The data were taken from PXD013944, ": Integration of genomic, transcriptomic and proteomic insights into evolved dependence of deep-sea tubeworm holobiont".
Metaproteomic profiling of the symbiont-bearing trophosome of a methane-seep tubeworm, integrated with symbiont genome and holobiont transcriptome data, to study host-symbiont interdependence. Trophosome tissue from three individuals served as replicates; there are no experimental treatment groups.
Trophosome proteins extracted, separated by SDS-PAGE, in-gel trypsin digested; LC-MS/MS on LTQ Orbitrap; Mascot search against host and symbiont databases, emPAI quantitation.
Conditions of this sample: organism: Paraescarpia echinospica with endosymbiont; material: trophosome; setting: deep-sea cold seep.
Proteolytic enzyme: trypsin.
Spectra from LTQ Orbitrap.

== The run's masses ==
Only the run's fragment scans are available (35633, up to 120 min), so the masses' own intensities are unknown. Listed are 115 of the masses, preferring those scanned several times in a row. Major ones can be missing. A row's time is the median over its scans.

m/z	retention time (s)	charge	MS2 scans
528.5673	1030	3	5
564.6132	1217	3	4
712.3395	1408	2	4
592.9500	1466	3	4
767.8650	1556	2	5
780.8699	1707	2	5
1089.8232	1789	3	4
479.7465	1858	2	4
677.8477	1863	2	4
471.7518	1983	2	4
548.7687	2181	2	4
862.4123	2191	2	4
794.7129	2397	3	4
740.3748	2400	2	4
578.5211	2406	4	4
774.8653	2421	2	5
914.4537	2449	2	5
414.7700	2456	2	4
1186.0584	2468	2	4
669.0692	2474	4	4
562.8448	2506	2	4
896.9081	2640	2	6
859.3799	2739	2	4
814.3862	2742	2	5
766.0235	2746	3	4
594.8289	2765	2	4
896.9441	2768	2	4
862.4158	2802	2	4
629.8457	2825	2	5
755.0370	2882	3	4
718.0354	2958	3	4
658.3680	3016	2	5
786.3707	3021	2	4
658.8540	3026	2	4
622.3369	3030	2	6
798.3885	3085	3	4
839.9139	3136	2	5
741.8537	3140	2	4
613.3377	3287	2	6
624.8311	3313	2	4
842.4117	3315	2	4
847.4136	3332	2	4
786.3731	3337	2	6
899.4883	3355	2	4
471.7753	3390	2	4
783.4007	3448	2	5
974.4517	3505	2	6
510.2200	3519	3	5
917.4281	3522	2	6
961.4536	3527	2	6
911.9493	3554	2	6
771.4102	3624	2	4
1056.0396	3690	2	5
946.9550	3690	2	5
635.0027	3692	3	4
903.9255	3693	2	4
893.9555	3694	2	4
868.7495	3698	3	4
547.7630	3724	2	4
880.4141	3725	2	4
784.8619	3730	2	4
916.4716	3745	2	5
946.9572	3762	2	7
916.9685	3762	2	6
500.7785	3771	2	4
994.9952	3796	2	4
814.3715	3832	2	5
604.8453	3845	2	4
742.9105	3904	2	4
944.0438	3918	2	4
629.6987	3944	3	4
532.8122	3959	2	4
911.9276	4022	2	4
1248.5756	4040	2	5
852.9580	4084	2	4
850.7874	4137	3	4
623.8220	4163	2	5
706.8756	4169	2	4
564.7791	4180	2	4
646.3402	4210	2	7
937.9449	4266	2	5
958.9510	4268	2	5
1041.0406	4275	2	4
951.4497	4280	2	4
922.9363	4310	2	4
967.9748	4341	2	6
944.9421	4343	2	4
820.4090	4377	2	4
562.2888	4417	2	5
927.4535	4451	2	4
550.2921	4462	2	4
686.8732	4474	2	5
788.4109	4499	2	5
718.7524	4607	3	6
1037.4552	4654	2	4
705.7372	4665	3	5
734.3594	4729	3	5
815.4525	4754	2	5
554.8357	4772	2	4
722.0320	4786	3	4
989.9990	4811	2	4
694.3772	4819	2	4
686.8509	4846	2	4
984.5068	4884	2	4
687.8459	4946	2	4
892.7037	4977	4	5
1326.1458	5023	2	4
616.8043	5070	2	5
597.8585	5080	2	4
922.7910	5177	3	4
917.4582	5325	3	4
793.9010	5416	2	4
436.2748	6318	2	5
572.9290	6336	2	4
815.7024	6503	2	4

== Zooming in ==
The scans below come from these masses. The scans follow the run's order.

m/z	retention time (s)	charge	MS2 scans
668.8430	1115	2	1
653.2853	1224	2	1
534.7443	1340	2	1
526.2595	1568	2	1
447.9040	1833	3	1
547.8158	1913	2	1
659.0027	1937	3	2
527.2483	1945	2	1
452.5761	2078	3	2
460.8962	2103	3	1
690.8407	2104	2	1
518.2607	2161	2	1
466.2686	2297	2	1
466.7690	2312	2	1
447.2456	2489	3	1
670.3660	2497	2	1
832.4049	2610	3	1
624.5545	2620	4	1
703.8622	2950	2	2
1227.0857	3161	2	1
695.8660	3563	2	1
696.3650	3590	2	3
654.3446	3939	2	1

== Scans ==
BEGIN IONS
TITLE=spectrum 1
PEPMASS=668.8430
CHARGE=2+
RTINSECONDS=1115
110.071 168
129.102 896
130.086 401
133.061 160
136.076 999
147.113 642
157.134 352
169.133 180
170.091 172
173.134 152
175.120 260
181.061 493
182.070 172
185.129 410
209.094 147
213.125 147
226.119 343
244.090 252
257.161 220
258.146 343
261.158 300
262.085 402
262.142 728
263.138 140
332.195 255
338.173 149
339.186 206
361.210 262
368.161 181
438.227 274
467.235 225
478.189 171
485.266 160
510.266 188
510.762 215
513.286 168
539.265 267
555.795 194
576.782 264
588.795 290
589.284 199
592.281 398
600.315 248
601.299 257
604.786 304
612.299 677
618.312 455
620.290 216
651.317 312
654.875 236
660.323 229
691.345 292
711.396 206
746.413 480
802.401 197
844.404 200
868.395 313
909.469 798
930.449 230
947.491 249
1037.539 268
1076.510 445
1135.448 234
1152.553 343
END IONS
Putative IDs:
  IADQYKEQVDK	99%
Explained peaks: {"y1-H2O": 129.10, "y1-NH3": 130.09, "imm Y": 136.08, "y1": 147.11, "a2": 157.13, "b2": 185.13, "y2": 262.14, "y3": 361.21, "y8-H2O²⁺": 510.27, "y8-NH3²⁺": 510.76, "y9²⁺": 576.78, "y10²⁺": 612.30, "y5": 618.31, "precursor-NH3²⁺": 660.32, "y6": 746.41, "y7": 909.47, "y8": 1037.54, "y9": 1152.55}

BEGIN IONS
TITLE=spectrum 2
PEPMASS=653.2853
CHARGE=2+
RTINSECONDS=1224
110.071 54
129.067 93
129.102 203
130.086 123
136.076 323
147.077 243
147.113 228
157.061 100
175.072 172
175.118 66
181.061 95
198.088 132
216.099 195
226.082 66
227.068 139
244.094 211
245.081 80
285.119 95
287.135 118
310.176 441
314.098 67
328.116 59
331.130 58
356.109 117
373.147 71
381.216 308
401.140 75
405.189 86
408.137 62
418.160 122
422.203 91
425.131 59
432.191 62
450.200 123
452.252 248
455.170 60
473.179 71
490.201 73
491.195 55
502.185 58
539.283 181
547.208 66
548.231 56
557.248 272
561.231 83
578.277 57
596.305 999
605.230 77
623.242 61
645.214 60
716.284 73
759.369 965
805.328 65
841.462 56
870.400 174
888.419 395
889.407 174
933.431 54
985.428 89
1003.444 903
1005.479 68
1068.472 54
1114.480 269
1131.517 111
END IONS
Putative IDs:
  SSQDEYGSAAYK	99%
Explained peaks: {"y1-H2O": 129.10, "y1-NH3": 130.09, "imm Y": 136.08, "a2": 147.08, "y1": 147.11, "b2-H2O": 157.06, "b2": 175.07, "int SQ-H2O": 198.09, "int SQ": 216.10, "int QD": 244.09, "b3-H2O": 285.12, "int GSAA": 287.14, "y2": 310.18, "y3": 381.22, "b4": 418.16, "y4": 452.25, "y5": 539.28, "b5": 547.21, "y10-H2O²⁺": 557.25, "y6": 596.31, "y7": 759.37, "y8-H2O": 870.40, "y8": 888.42, "y9-H2O": 985.43, "y9": 1003.44, "y10-NH3": 1114.48, "y10": 1131.52}

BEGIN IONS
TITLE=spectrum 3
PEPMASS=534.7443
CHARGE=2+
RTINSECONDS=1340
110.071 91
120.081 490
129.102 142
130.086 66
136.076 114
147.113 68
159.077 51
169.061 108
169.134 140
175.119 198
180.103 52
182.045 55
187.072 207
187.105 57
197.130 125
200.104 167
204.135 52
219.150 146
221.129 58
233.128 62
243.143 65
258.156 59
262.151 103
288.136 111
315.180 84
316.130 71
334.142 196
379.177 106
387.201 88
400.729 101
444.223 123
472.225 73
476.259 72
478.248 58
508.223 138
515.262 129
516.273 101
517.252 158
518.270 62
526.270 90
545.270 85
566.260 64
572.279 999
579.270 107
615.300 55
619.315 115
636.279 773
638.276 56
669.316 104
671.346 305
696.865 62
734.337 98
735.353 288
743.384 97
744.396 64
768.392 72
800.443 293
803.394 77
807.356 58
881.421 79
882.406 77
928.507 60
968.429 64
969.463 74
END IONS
Putative IDs:
  EGFVGAEGM[Oxidation]R	99%
Explained peaks: {"imm F": 120.08, "a2": 159.08, "b2-H2O": 169.06, "y1": 175.12, "b2": 187.07, "y2-CH4SO": 258.16, "y3-CH4SO": 315.18, "b3-H2O": 316.13, "b3": 334.14, "y3": 379.18, "y4-CH4SO": 444.22, "b5-H2O": 472.23, "y4": 508.22, "y5-CH4SO": 515.26, "y6-CH4SO": 572.28, "y6": 636.28, "y7-CH4SO": 671.35, "y7": 735.35, "y8": 882.41}

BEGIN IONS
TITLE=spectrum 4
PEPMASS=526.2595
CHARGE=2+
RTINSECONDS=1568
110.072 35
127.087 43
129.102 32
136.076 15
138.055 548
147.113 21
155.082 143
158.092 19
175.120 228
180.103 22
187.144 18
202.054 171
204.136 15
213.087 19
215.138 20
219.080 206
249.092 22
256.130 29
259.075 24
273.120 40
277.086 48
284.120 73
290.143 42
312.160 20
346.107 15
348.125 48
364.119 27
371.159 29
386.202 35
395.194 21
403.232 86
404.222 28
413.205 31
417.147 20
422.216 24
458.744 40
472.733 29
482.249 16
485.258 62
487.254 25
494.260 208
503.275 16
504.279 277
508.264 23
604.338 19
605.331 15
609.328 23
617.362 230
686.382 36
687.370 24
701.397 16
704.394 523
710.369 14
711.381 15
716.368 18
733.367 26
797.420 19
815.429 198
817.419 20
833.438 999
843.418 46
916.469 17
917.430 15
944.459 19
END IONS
Putative IDs:
  AM[Oxidation]ESLTLDR	99%
Explained peaks: {"b2-CH4SO": 155.08, "y1-NH3": 158.09, "y1": 175.12, "int LT-CO": 187.14, "int LT": 215.14, "b2": 219.08, "int M[Oxidation]E-CO": 249.09, "int M[Oxidation]E-H2O": 259.08, "y2-NH3": 273.12, "int M[Oxidation]E": 277.09, "y2": 290.14, "int M[Oxidation]ES-H2O": 346.11, "b3": 348.13, "int M[Oxidation]ES": 364.12, "b4-CH4SO": 371.16, "y3-NH3": 386.20, "y3": 403.23, "b4-H2O": 417.15, "y4-NH3": 487.25, "precursor-CH4SO²⁺": 494.26, "y4": 504.28, "y5": 617.36, "y6-H2O": 686.38, "y6-NH3": 687.37, "y6": 704.39, "y7-H2O": 815.43, "y7": 833.44, "y8-CH4SO": 916.47}

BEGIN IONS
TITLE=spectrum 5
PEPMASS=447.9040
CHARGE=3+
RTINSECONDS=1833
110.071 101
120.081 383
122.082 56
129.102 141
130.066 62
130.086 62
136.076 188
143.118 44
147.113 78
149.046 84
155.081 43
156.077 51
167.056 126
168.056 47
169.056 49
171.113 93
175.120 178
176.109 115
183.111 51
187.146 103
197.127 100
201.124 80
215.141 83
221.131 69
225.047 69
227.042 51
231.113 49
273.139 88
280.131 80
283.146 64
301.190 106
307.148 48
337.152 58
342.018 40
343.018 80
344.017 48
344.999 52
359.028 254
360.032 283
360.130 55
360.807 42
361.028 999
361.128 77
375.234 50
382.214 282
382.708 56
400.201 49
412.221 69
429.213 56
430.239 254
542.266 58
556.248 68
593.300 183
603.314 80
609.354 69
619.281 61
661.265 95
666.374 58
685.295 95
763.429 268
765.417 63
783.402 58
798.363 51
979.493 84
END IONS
Putative IDs:
  FTLSEPGPHTVR selected as M+1	99%
Explained peaks: {"imm H": 110.07, "imm F": 120.08, "y1": 175.12, "a2": 221.13, "b2-H2O": 231.11, "y3": 375.23, "y7²⁺": 382.21, "y5": 609.35, "y6": 666.37, "y7": 763.43, "y9": 979.49}

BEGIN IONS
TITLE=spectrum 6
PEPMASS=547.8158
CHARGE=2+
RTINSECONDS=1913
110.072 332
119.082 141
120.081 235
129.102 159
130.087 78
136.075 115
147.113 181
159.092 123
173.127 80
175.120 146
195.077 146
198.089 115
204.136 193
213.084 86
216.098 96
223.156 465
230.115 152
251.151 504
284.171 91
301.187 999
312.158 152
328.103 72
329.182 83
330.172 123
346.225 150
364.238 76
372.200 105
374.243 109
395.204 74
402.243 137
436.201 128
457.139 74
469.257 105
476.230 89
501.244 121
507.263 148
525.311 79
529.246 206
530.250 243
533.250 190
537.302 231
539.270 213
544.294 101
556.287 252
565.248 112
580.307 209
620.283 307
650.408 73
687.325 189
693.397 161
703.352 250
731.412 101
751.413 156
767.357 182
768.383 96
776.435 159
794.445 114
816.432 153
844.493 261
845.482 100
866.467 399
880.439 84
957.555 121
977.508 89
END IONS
Putative IDs:
  HLLTDLTPGK	99%
Explained peaks: {"imm H": 110.07, "y1-H2O": 129.10, "y1-NH3": 130.09, "y1": 147.11, "y2": 204.14, "a2": 223.16, "b2": 251.15, "y3": 301.19, "b3-H2O": 346.23, "b3": 364.24, "y4": 402.24, "b5": 580.31, "b6": 693.40, "b7-H2O": 776.44, "b7": 794.45, "y8": 844.49, "y9": 957.56}

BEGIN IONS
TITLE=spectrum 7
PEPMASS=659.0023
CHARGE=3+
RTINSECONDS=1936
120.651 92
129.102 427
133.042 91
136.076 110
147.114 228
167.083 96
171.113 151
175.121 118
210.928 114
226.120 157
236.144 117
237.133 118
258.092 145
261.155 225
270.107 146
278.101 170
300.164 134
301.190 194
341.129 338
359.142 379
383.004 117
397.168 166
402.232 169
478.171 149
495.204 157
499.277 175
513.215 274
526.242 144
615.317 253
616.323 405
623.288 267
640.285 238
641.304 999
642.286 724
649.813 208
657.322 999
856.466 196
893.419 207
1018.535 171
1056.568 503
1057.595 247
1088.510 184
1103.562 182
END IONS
Putative IDs:
  IGETEM[Oxidation]QISLAKPPSDNK selected as M+1	90%
Explained peaks: {"y1-H2O": 129.10, "y1": 147.11, "b2": 171.11, "y2": 261.16, "y6-NH3": 640.29, "y6": 657.32, "y8": 856.47, "y10": 1056.57}

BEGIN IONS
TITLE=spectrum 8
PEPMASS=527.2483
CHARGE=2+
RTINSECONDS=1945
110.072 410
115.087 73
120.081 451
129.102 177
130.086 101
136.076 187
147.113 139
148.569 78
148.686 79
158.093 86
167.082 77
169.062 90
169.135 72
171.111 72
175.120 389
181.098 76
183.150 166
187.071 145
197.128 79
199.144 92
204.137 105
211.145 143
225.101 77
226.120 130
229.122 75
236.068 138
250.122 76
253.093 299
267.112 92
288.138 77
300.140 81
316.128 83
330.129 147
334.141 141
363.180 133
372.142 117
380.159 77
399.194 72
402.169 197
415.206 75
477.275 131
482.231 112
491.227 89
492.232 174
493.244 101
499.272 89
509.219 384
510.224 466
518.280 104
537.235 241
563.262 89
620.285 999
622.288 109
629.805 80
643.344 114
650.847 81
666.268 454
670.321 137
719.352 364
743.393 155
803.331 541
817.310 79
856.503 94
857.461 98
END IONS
Putative IDs:
  EGFVGAEGMR selected as M+1	99%
Explained peaks: {"imm F": 120.08, "y1-NH3": 158.09, "b2-H2O": 169.06, "y1": 175.12, "b2": 187.07, "b3-H2O": 316.13, "b3": 334.14, "y3": 363.18, "y5": 563.26, "y6": 620.29, "y7": 719.35}

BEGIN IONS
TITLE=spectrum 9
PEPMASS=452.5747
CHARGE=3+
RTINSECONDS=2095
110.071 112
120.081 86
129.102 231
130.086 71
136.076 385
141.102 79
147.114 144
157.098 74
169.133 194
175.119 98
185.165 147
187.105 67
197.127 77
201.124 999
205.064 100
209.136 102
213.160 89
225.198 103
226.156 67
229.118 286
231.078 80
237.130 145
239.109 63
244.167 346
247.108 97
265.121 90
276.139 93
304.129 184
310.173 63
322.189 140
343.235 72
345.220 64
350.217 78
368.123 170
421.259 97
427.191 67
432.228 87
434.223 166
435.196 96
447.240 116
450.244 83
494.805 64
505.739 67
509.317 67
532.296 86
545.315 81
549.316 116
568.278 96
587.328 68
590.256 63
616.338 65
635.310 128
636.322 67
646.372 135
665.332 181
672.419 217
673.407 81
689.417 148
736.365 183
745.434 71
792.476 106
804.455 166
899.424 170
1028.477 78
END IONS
Putative IDs:
  M[Oxidation]GYPVQAIHVPK	90%
Explained peaks: {"imm H": 110.07, "y1-H2O": 129.10, "y1-NH3": 130.09, "imm Y": 136.08, "y1": 147.11, "b2": 205.06, "y2-H2O": 226.16, "y2": 244.17, "b3-CH4SO": 304.13, "y3": 343.24, "b3": 368.12, "y9²⁺": 494.81, "y7": 792.48}

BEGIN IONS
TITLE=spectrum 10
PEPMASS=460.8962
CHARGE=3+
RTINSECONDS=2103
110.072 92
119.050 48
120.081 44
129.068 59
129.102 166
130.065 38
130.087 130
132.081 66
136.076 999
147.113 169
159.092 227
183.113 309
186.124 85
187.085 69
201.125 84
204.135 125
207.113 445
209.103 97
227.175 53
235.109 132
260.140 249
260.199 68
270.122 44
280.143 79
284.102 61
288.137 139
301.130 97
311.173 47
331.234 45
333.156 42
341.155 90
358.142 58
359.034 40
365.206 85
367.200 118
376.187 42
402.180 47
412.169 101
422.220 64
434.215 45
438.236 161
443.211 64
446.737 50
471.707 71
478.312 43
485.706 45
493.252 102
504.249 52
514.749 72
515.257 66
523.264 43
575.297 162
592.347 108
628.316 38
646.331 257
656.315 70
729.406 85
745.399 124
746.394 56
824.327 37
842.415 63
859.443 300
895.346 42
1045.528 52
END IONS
Putative IDs:
  YATWNVAHAYGK	99%
Explained peaks: {"imm H": 110.07, "y1-H2O": 129.10, "y1-NH3": 130.09, "imm Y": 136.08, "y1": 147.11, "imm W": 159.09, "y2-H2O": 186.12, "y2": 204.14, "a2": 207.11, "int AH": 209.10, "b2": 235.11, "int TW-CO": 260.14, "int AHA": 280.14, "int TW": 288.14, "int WN": 301.13, "y3": 367.20, "int TWN": 402.18, "int NVAH": 422.22, "y4": 438.24, "y9-NH3²⁺": 514.75, "y9²⁺": 523.26, "y5": 575.30, "y6": 646.33, "y7": 745.40, "y8-NH3": 842.42, "y8": 859.44, "y9": 1045.53}

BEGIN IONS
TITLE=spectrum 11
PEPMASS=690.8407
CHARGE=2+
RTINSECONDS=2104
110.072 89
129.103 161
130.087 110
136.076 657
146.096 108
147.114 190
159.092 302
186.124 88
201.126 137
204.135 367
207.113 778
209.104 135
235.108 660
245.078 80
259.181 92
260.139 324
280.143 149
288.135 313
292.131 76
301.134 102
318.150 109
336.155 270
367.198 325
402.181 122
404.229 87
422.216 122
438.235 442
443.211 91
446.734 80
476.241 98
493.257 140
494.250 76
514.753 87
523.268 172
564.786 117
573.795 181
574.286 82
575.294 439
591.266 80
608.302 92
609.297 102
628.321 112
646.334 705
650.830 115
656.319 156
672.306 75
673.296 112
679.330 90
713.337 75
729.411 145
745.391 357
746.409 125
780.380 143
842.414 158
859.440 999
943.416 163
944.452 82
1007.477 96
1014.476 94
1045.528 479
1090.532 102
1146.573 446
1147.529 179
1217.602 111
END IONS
Same neutral mass as scan 10, in a different charge state and at about the same time. Recurring here: scan 10's y3, y4, y5, y6, y7, y8, y9 and y9²⁺.
Putative IDs:
  YATWNVAHAYGK	99%
Explained peaks: {"imm H": 110.07, "y1-H2O": 129.10, "y1-NH3": 130.09, "imm Y": 136.08, "y1": 147.11, "imm W": 159.09, "y2-H2O": 186.12, "y2": 204.14, "a2": 207.11, "int AH": 209.10, "b2": 235.11, "int TW-CO": 260.14, "int TW": 288.14, "int AYG": 292.13, "b3-H2O": 318.15, "b3": 336.16, "y3": 367.20, "int TWN": 402.18, "int NVAH": 422.22, "y4": 438.24, "y9-NH3²⁺": 514.75, "y9²⁺": 523.27, "y10-H2O²⁺": 564.79, "y10²⁺": 573.80, "y5": 575.29, "y11²⁺": 609.30, "y6": 646.33, "y7": 745.39, "y8-NH3": 842.41, "y8": 859.44, "b9": 1014.48, "y9": 1045.53, "y10": 1146.57, "y11": 1217.60}

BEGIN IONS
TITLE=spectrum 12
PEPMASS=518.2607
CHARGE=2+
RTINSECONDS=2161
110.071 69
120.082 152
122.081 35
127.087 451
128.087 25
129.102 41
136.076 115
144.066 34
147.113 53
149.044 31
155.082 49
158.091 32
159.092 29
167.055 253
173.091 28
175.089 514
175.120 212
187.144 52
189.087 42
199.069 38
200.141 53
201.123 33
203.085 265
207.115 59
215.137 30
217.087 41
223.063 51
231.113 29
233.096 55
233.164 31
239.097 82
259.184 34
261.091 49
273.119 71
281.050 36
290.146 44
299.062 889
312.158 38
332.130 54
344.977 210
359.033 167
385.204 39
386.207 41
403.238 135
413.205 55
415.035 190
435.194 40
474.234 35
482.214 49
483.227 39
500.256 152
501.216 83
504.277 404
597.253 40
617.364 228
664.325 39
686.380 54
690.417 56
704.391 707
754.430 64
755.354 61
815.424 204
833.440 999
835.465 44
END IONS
Compared with scan 4, this peptide measures about 16.00 Da lighter. The peaks in common include scan 4's y1, y2, y3, y4, y5, y6 and y7. Shifted by that mass: that scan's b2 to 203.09, b3 to 332.13.
Putative IDs:
  AMESLTLDR	99%
Explained peaks: {"y1-NH3": 158.09, "a2": 175.09, "y1": 175.12, "int SL": 201.12, "b2": 203.09, "int ME-CO": 233.10, "int ME": 261.09, "y2-NH3": 273.12, "y2": 290.15, "b3": 332.13, "y3-NH3": 386.21, "y3": 403.24, "y8-NH3²⁺": 474.23, "y4": 504.28, "y5": 617.36, "y6-H2O": 686.38, "y6": 704.39, "y7-H2O": 815.42, "y7": 833.44}

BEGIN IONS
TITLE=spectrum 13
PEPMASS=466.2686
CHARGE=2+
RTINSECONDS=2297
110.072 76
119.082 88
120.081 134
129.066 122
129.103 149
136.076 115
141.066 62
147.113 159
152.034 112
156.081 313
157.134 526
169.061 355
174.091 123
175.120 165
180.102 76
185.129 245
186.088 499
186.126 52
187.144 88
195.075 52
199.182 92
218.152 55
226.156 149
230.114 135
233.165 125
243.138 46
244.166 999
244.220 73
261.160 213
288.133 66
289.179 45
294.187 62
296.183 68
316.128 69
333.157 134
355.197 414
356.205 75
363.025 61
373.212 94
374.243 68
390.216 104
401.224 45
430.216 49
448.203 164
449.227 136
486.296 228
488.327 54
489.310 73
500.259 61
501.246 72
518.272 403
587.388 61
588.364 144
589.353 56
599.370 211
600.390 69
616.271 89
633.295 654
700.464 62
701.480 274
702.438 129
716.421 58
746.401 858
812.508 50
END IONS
Putative IDs:
  GQFLIEPK	95%
Explained peaks: {"imm F": 120.08, "y1-H2O": 129.10, "y1": 147.11, "b2-NH3": 169.06, "b2": 186.09, "y2-H2O": 226.16, "y2": 244.17, "b3-NH3": 316.13, "b3": 333.16, "y3-H2O": 355.20, "y3": 373.21, "int FLI": 374.24, "y4": 486.30, "y5": 599.37}

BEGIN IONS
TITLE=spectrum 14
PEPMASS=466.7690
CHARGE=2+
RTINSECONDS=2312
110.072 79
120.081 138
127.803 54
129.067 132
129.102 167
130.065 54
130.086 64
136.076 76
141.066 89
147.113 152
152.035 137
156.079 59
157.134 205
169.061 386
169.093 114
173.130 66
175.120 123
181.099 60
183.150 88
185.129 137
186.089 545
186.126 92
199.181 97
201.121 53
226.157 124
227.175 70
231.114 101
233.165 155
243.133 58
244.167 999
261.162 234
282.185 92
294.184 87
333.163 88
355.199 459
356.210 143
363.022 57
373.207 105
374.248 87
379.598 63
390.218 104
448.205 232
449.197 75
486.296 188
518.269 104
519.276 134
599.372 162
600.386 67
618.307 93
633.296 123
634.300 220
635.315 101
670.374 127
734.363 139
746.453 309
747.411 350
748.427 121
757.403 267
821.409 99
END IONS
Putative IDs:
  GQFLIEPK selected as M+1	99%
Explained peaks: {"imm F": 120.08, "y1-H2O": 129.10, "y1-NH3": 130.09, "y1": 147.11, "b2-NH3": 169.06, "b2": 186.09, "y2-H2O": 226.16, "y2": 244.17, "y3-H2O": 355.20, "y3": 373.21, "int FLI": 374.25, "y4": 486.30, "y5": 599.37, "y6": 746.45}

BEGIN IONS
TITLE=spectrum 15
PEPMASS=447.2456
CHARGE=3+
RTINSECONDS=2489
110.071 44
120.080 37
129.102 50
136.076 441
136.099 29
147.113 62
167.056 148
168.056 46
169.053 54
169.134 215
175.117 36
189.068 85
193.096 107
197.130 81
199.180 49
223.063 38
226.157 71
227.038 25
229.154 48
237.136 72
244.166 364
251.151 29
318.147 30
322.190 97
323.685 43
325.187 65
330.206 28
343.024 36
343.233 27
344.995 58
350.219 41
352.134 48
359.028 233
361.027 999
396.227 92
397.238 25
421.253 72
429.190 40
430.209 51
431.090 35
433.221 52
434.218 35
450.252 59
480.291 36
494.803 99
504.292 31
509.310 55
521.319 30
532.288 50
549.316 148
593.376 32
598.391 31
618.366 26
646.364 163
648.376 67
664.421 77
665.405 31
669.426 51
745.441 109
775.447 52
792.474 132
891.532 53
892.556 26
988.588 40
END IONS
Against scan 9, the neutral mass is about 15.99 Da lighter. The peaks in common include that scan's y1, y2, y3, y7 and y9²⁺. Shifted by that mass: that scan's b3 to 352.13.
Putative IDs:
  MGYPVQAIHVPK	99%
Explained peaks: {"imm H": 110.07, "y1-H2O": 129.10, "imm Y": 136.08, "y1": 147.11, "b2": 189.07, "y2-H2O": 226.16, "y2": 244.17, "int GYP": 318.15, "int AIH": 322.19, "int PVQ": 325.19, "y9³⁺": 330.21, "y3": 343.23, "int IHV": 350.22, "b3": 352.13, "int PVQA": 396.23, "int AIHV": 421.25, "y4": 480.29, "y9²⁺": 494.80, "int PVQAI": 509.31, "y5": 593.38, "int PVQAIH": 646.36, "y6": 664.42, "y7-NH3": 775.45, "y7": 792.47, "y8": 891.53, "y9": 988.59}

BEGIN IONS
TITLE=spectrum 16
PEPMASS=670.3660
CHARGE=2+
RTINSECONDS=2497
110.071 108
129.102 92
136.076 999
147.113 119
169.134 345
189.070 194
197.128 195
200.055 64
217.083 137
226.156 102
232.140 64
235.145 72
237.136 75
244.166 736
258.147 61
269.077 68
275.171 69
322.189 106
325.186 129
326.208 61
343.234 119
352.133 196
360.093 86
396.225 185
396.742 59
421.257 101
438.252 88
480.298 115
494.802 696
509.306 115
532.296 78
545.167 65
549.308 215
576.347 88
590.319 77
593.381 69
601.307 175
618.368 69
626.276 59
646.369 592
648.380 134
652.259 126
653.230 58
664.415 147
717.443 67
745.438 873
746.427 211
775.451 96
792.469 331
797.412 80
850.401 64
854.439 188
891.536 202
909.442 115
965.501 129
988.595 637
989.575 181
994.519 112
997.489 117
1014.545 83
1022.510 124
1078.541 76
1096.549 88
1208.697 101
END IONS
Same neutral mass as scan 15, in a different charge state and at about the same time. The peaks in common include scan 15's y3, y4, y5, y6, y7, y8, y9 and y9²⁺.
Putative IDs:
  MGYPVQAIHVPK	99%
Explained peaks: {"imm H": 110.07, "y1-H2O": 129.10, "imm Y": 136.08, "y1": 147.11, "int PV-CO": 169.13, "b2": 189.07, "int PV": 197.13, "y2-H2O": 226.16, "int HV": 237.14, "y2": 244.17, "int AIH": 322.19, "int PVQ": 325.19, "y3-NH3": 326.21, "y3": 343.23, "b3": 352.13, "int PVQA": 396.23, "y7²⁺": 396.74, "int AIHV": 421.26, "y4": 480.30, "y9²⁺": 494.80, "int PVQAI": 509.31, "y5-NH3": 576.35, "y5": 593.38, "int PVQAIH": 646.37, "y6": 664.42, "y7-NH3": 775.45, "y7": 792.47, "y8": 891.54, "y9": 988.60, "b9": 997.49, "b10-H2O": 1078.54, "b10": 1096.55, "y11": 1208.70}

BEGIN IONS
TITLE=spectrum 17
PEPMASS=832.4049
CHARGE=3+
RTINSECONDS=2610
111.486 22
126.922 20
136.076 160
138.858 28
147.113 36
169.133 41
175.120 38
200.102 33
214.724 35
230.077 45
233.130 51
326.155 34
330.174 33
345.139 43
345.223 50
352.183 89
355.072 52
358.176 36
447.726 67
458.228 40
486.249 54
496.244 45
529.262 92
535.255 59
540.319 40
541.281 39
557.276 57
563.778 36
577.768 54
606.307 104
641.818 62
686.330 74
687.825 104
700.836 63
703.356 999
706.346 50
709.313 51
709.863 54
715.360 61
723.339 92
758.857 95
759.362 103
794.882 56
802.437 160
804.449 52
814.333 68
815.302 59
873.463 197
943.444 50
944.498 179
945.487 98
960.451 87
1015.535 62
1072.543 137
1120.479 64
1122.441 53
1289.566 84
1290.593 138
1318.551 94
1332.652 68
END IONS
Putative IDs:
  NKEMLNDYPPYGQAAVPASC[Carbamidomethyl]LR selected as M+1	85%
  something else	15%
Explained peaks: {"imm Y": 136.08, "y1": 175.12, "int QA": 200.10, "int ND": 230.08, "y6²⁺": 352.18, "int YPP": 358.18, "y4": 535.26, "y5": 606.31, "y6-NH3": 686.33, "y6": 703.36, "y7": 802.44, "y8": 873.46, "y9": 944.50, "y10": 1072.54}

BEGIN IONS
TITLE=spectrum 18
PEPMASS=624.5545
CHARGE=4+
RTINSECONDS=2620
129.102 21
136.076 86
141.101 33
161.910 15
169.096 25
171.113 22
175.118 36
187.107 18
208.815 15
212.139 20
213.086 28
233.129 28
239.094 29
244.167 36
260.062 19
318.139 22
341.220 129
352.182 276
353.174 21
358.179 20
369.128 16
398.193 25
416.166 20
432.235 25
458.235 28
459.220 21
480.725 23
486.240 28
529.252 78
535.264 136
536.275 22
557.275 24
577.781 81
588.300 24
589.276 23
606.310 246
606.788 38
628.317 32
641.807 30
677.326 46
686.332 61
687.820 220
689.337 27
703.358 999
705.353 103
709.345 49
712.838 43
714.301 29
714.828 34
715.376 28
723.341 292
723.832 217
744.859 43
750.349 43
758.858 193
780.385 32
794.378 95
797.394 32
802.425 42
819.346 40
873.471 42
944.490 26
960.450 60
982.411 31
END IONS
Putative IDs:
  NKEMLNDYPPYGQAAVPASC[Carbamidomethyl]LR selected as M+1	85%
  something else	15%
Explained peaks: {"imm Y": 136.08, "int PA-CO": 141.10, "int PA": 169.10, "int AV": 171.11, "y1": 175.12, "y6²⁺": 352.18, "int YPP": 358.18, "y4": 535.26, "y5-H2O": 588.30, "y5-NH3": 589.28, "y5": 606.31, "y6-NH3": 686.33, "y6": 703.36, "y7": 802.43, "y8": 873.47, "y9": 944.49}

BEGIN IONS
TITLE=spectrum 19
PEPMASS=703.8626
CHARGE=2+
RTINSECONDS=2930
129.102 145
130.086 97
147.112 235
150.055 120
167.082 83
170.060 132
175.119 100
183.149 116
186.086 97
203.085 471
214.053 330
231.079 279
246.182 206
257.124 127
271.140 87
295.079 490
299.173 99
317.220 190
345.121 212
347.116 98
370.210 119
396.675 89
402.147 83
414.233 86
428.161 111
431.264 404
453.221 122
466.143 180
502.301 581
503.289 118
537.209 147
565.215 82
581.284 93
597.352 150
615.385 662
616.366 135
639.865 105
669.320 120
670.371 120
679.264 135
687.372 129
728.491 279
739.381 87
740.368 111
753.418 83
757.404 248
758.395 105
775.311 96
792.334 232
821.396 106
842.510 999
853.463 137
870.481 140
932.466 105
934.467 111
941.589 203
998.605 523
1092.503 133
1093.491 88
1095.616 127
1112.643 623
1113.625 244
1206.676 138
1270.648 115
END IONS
Putative IDs:
  M[Oxidation]M[Oxidation]NGVNILANAVK	99%
Explained peaks: {"y1-H2O": 129.10, "y1-NH3": 130.09, "y1": 147.11, "int AN": 186.09, "b2-CH4SO": 231.08, "y2": 246.18, "int ANA": 257.12, "int NGV": 271.14, "b2": 295.08, "int LAN": 299.17, "y3": 317.22, "b3-CH4SO": 345.12, "int LANA": 370.21, "b4-CH4SO": 402.15, "y4-NH3": 414.23, "y4": 431.26, "b4": 466.14, "y5": 502.30, "b5": 565.22, "y6": 615.39, "b6": 679.26, "b7-NH3": 775.31, "b7": 792.33, "y8": 842.51, "y9": 941.59, "y10": 998.61, "y11-NH3": 1095.62, "y11": 1112.64}

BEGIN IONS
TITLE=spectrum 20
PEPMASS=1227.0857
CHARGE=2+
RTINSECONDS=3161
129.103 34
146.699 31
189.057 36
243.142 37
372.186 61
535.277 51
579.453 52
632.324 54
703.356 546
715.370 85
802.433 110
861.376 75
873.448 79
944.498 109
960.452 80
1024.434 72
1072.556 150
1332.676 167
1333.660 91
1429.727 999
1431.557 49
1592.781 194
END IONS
Putative IDs:
  NKEM[Oxidation]LNDYPPYGQAAVPASCLR	90%
Explained peaks: {"b2": 243.14, "b3": 372.19, "y14²⁺": 715.37, "b7": 861.38, "b8": 1024.43, "y11": 1072.56, "y13": 1332.68, "y14": 1429.73, "y15": 1592.78}

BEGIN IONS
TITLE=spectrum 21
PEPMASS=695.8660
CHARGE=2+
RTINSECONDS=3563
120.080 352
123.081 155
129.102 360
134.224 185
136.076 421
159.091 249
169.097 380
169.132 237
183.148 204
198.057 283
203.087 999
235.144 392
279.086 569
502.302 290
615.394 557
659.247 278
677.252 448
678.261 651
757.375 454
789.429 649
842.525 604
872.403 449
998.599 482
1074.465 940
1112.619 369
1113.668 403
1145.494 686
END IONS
Relative to scan 19, this peptide measures about 15.99 Da lighter. Shared peaks include scan 19's y5, y6, y8 and y10. Shifted by that mass: scan 19's b2 to 279.09.
Putative IDs:
  M[Oxidation]MNGVNILANAVK	55%
  MM[Oxidation]NGVNILANAVK	35%
The site of the modification is ambiguous.
Explained peaks (top candidate): {"y1-H2O": 129.10, "b2": 279.09, "y5": 502.30, "y6": 615.39, "y8": 842.53, "b8-NH3": 872.40, "y10": 998.60}

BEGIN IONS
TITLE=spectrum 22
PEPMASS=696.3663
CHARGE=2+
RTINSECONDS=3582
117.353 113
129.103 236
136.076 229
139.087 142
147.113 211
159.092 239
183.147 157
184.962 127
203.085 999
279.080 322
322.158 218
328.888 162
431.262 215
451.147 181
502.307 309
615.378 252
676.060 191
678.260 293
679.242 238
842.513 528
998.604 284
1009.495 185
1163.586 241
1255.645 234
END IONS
Putative IDs:
  M[Oxidation]MNGVNILANAVK selected as M+1	60%
  MM[Oxidation]NGVNILANAVK selected as M+1	35%
The site of the modification is ambiguous.
Explained peaks (top candidate): {"y1-H2O": 129.10, "y1": 147.11, "b2": 279.08, "y4": 431.26, "y5": 502.31, "y6": 615.38, "y8": 842.51, "y10": 998.60}

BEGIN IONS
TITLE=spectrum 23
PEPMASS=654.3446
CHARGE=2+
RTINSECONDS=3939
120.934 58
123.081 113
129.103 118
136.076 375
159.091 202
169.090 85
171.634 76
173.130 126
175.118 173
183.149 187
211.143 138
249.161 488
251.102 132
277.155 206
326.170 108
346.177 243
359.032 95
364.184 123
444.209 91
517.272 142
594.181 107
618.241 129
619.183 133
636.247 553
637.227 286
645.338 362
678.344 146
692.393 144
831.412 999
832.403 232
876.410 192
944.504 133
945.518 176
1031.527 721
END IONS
Putative IDs:
  LYSIWQEVNR	99%
Explained peaks: {"imm Y": 136.08, "imm W": 159.09, "y1": 175.12, "a2": 249.16, "int YS": 251.10, "b2": 277.16, "b3-H2O": 346.18, "b3": 364.18, "y4": 517.27, "y5": 645.34, "y6": 831.41, "y7": 944.50, "y8": 1031.53}

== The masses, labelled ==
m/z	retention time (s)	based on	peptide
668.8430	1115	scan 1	IADQYKEQVDK
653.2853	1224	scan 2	SSQDEYGSAAYK
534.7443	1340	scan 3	EGFVGAEGM[Oxidation]R
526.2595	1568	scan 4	AM[Oxidation]ESLTLDR
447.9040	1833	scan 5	FTLSEPGPHTVR selected as M+1
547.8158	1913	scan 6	HLLTDLTPGK
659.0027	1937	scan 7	IGETEM[Oxidation]QISLAKPPSDNK selected as M+1
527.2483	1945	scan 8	EGFVGAEGMR selected as M+1
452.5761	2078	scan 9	M[Oxidation]GYPVQAIHVPK
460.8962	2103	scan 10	YATWNVAHAYGK
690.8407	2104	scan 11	YATWNVAHAYGK
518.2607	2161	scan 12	AMESLTLDR
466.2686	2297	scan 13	GQFLIEPK
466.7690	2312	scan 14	GQFLIEPK selected as M+1
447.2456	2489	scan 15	MGYPVQAIHVPK
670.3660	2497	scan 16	MGYPVQAIHVPK
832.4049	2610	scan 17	NKEMLNDYPPYGQAAVPASC[Carbamidomethyl]LR selected as M+1
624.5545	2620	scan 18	NKEMLNDYPPYGQAAVPASC[Carbamidomethyl]LR selected as M+1
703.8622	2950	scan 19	M[Oxidation]M[Oxidation]NGVNILANAVK
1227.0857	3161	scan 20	NKEM[Oxidation]LNDYPPYGQAAVPASCLR
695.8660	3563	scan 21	M[Oxidation]MNGVNILANAVK (site uncertain)
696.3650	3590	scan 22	M[Oxidation]MNGVNILANAVK selected as M+1 (site uncertain)
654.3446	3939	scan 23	LYSIWQEVNR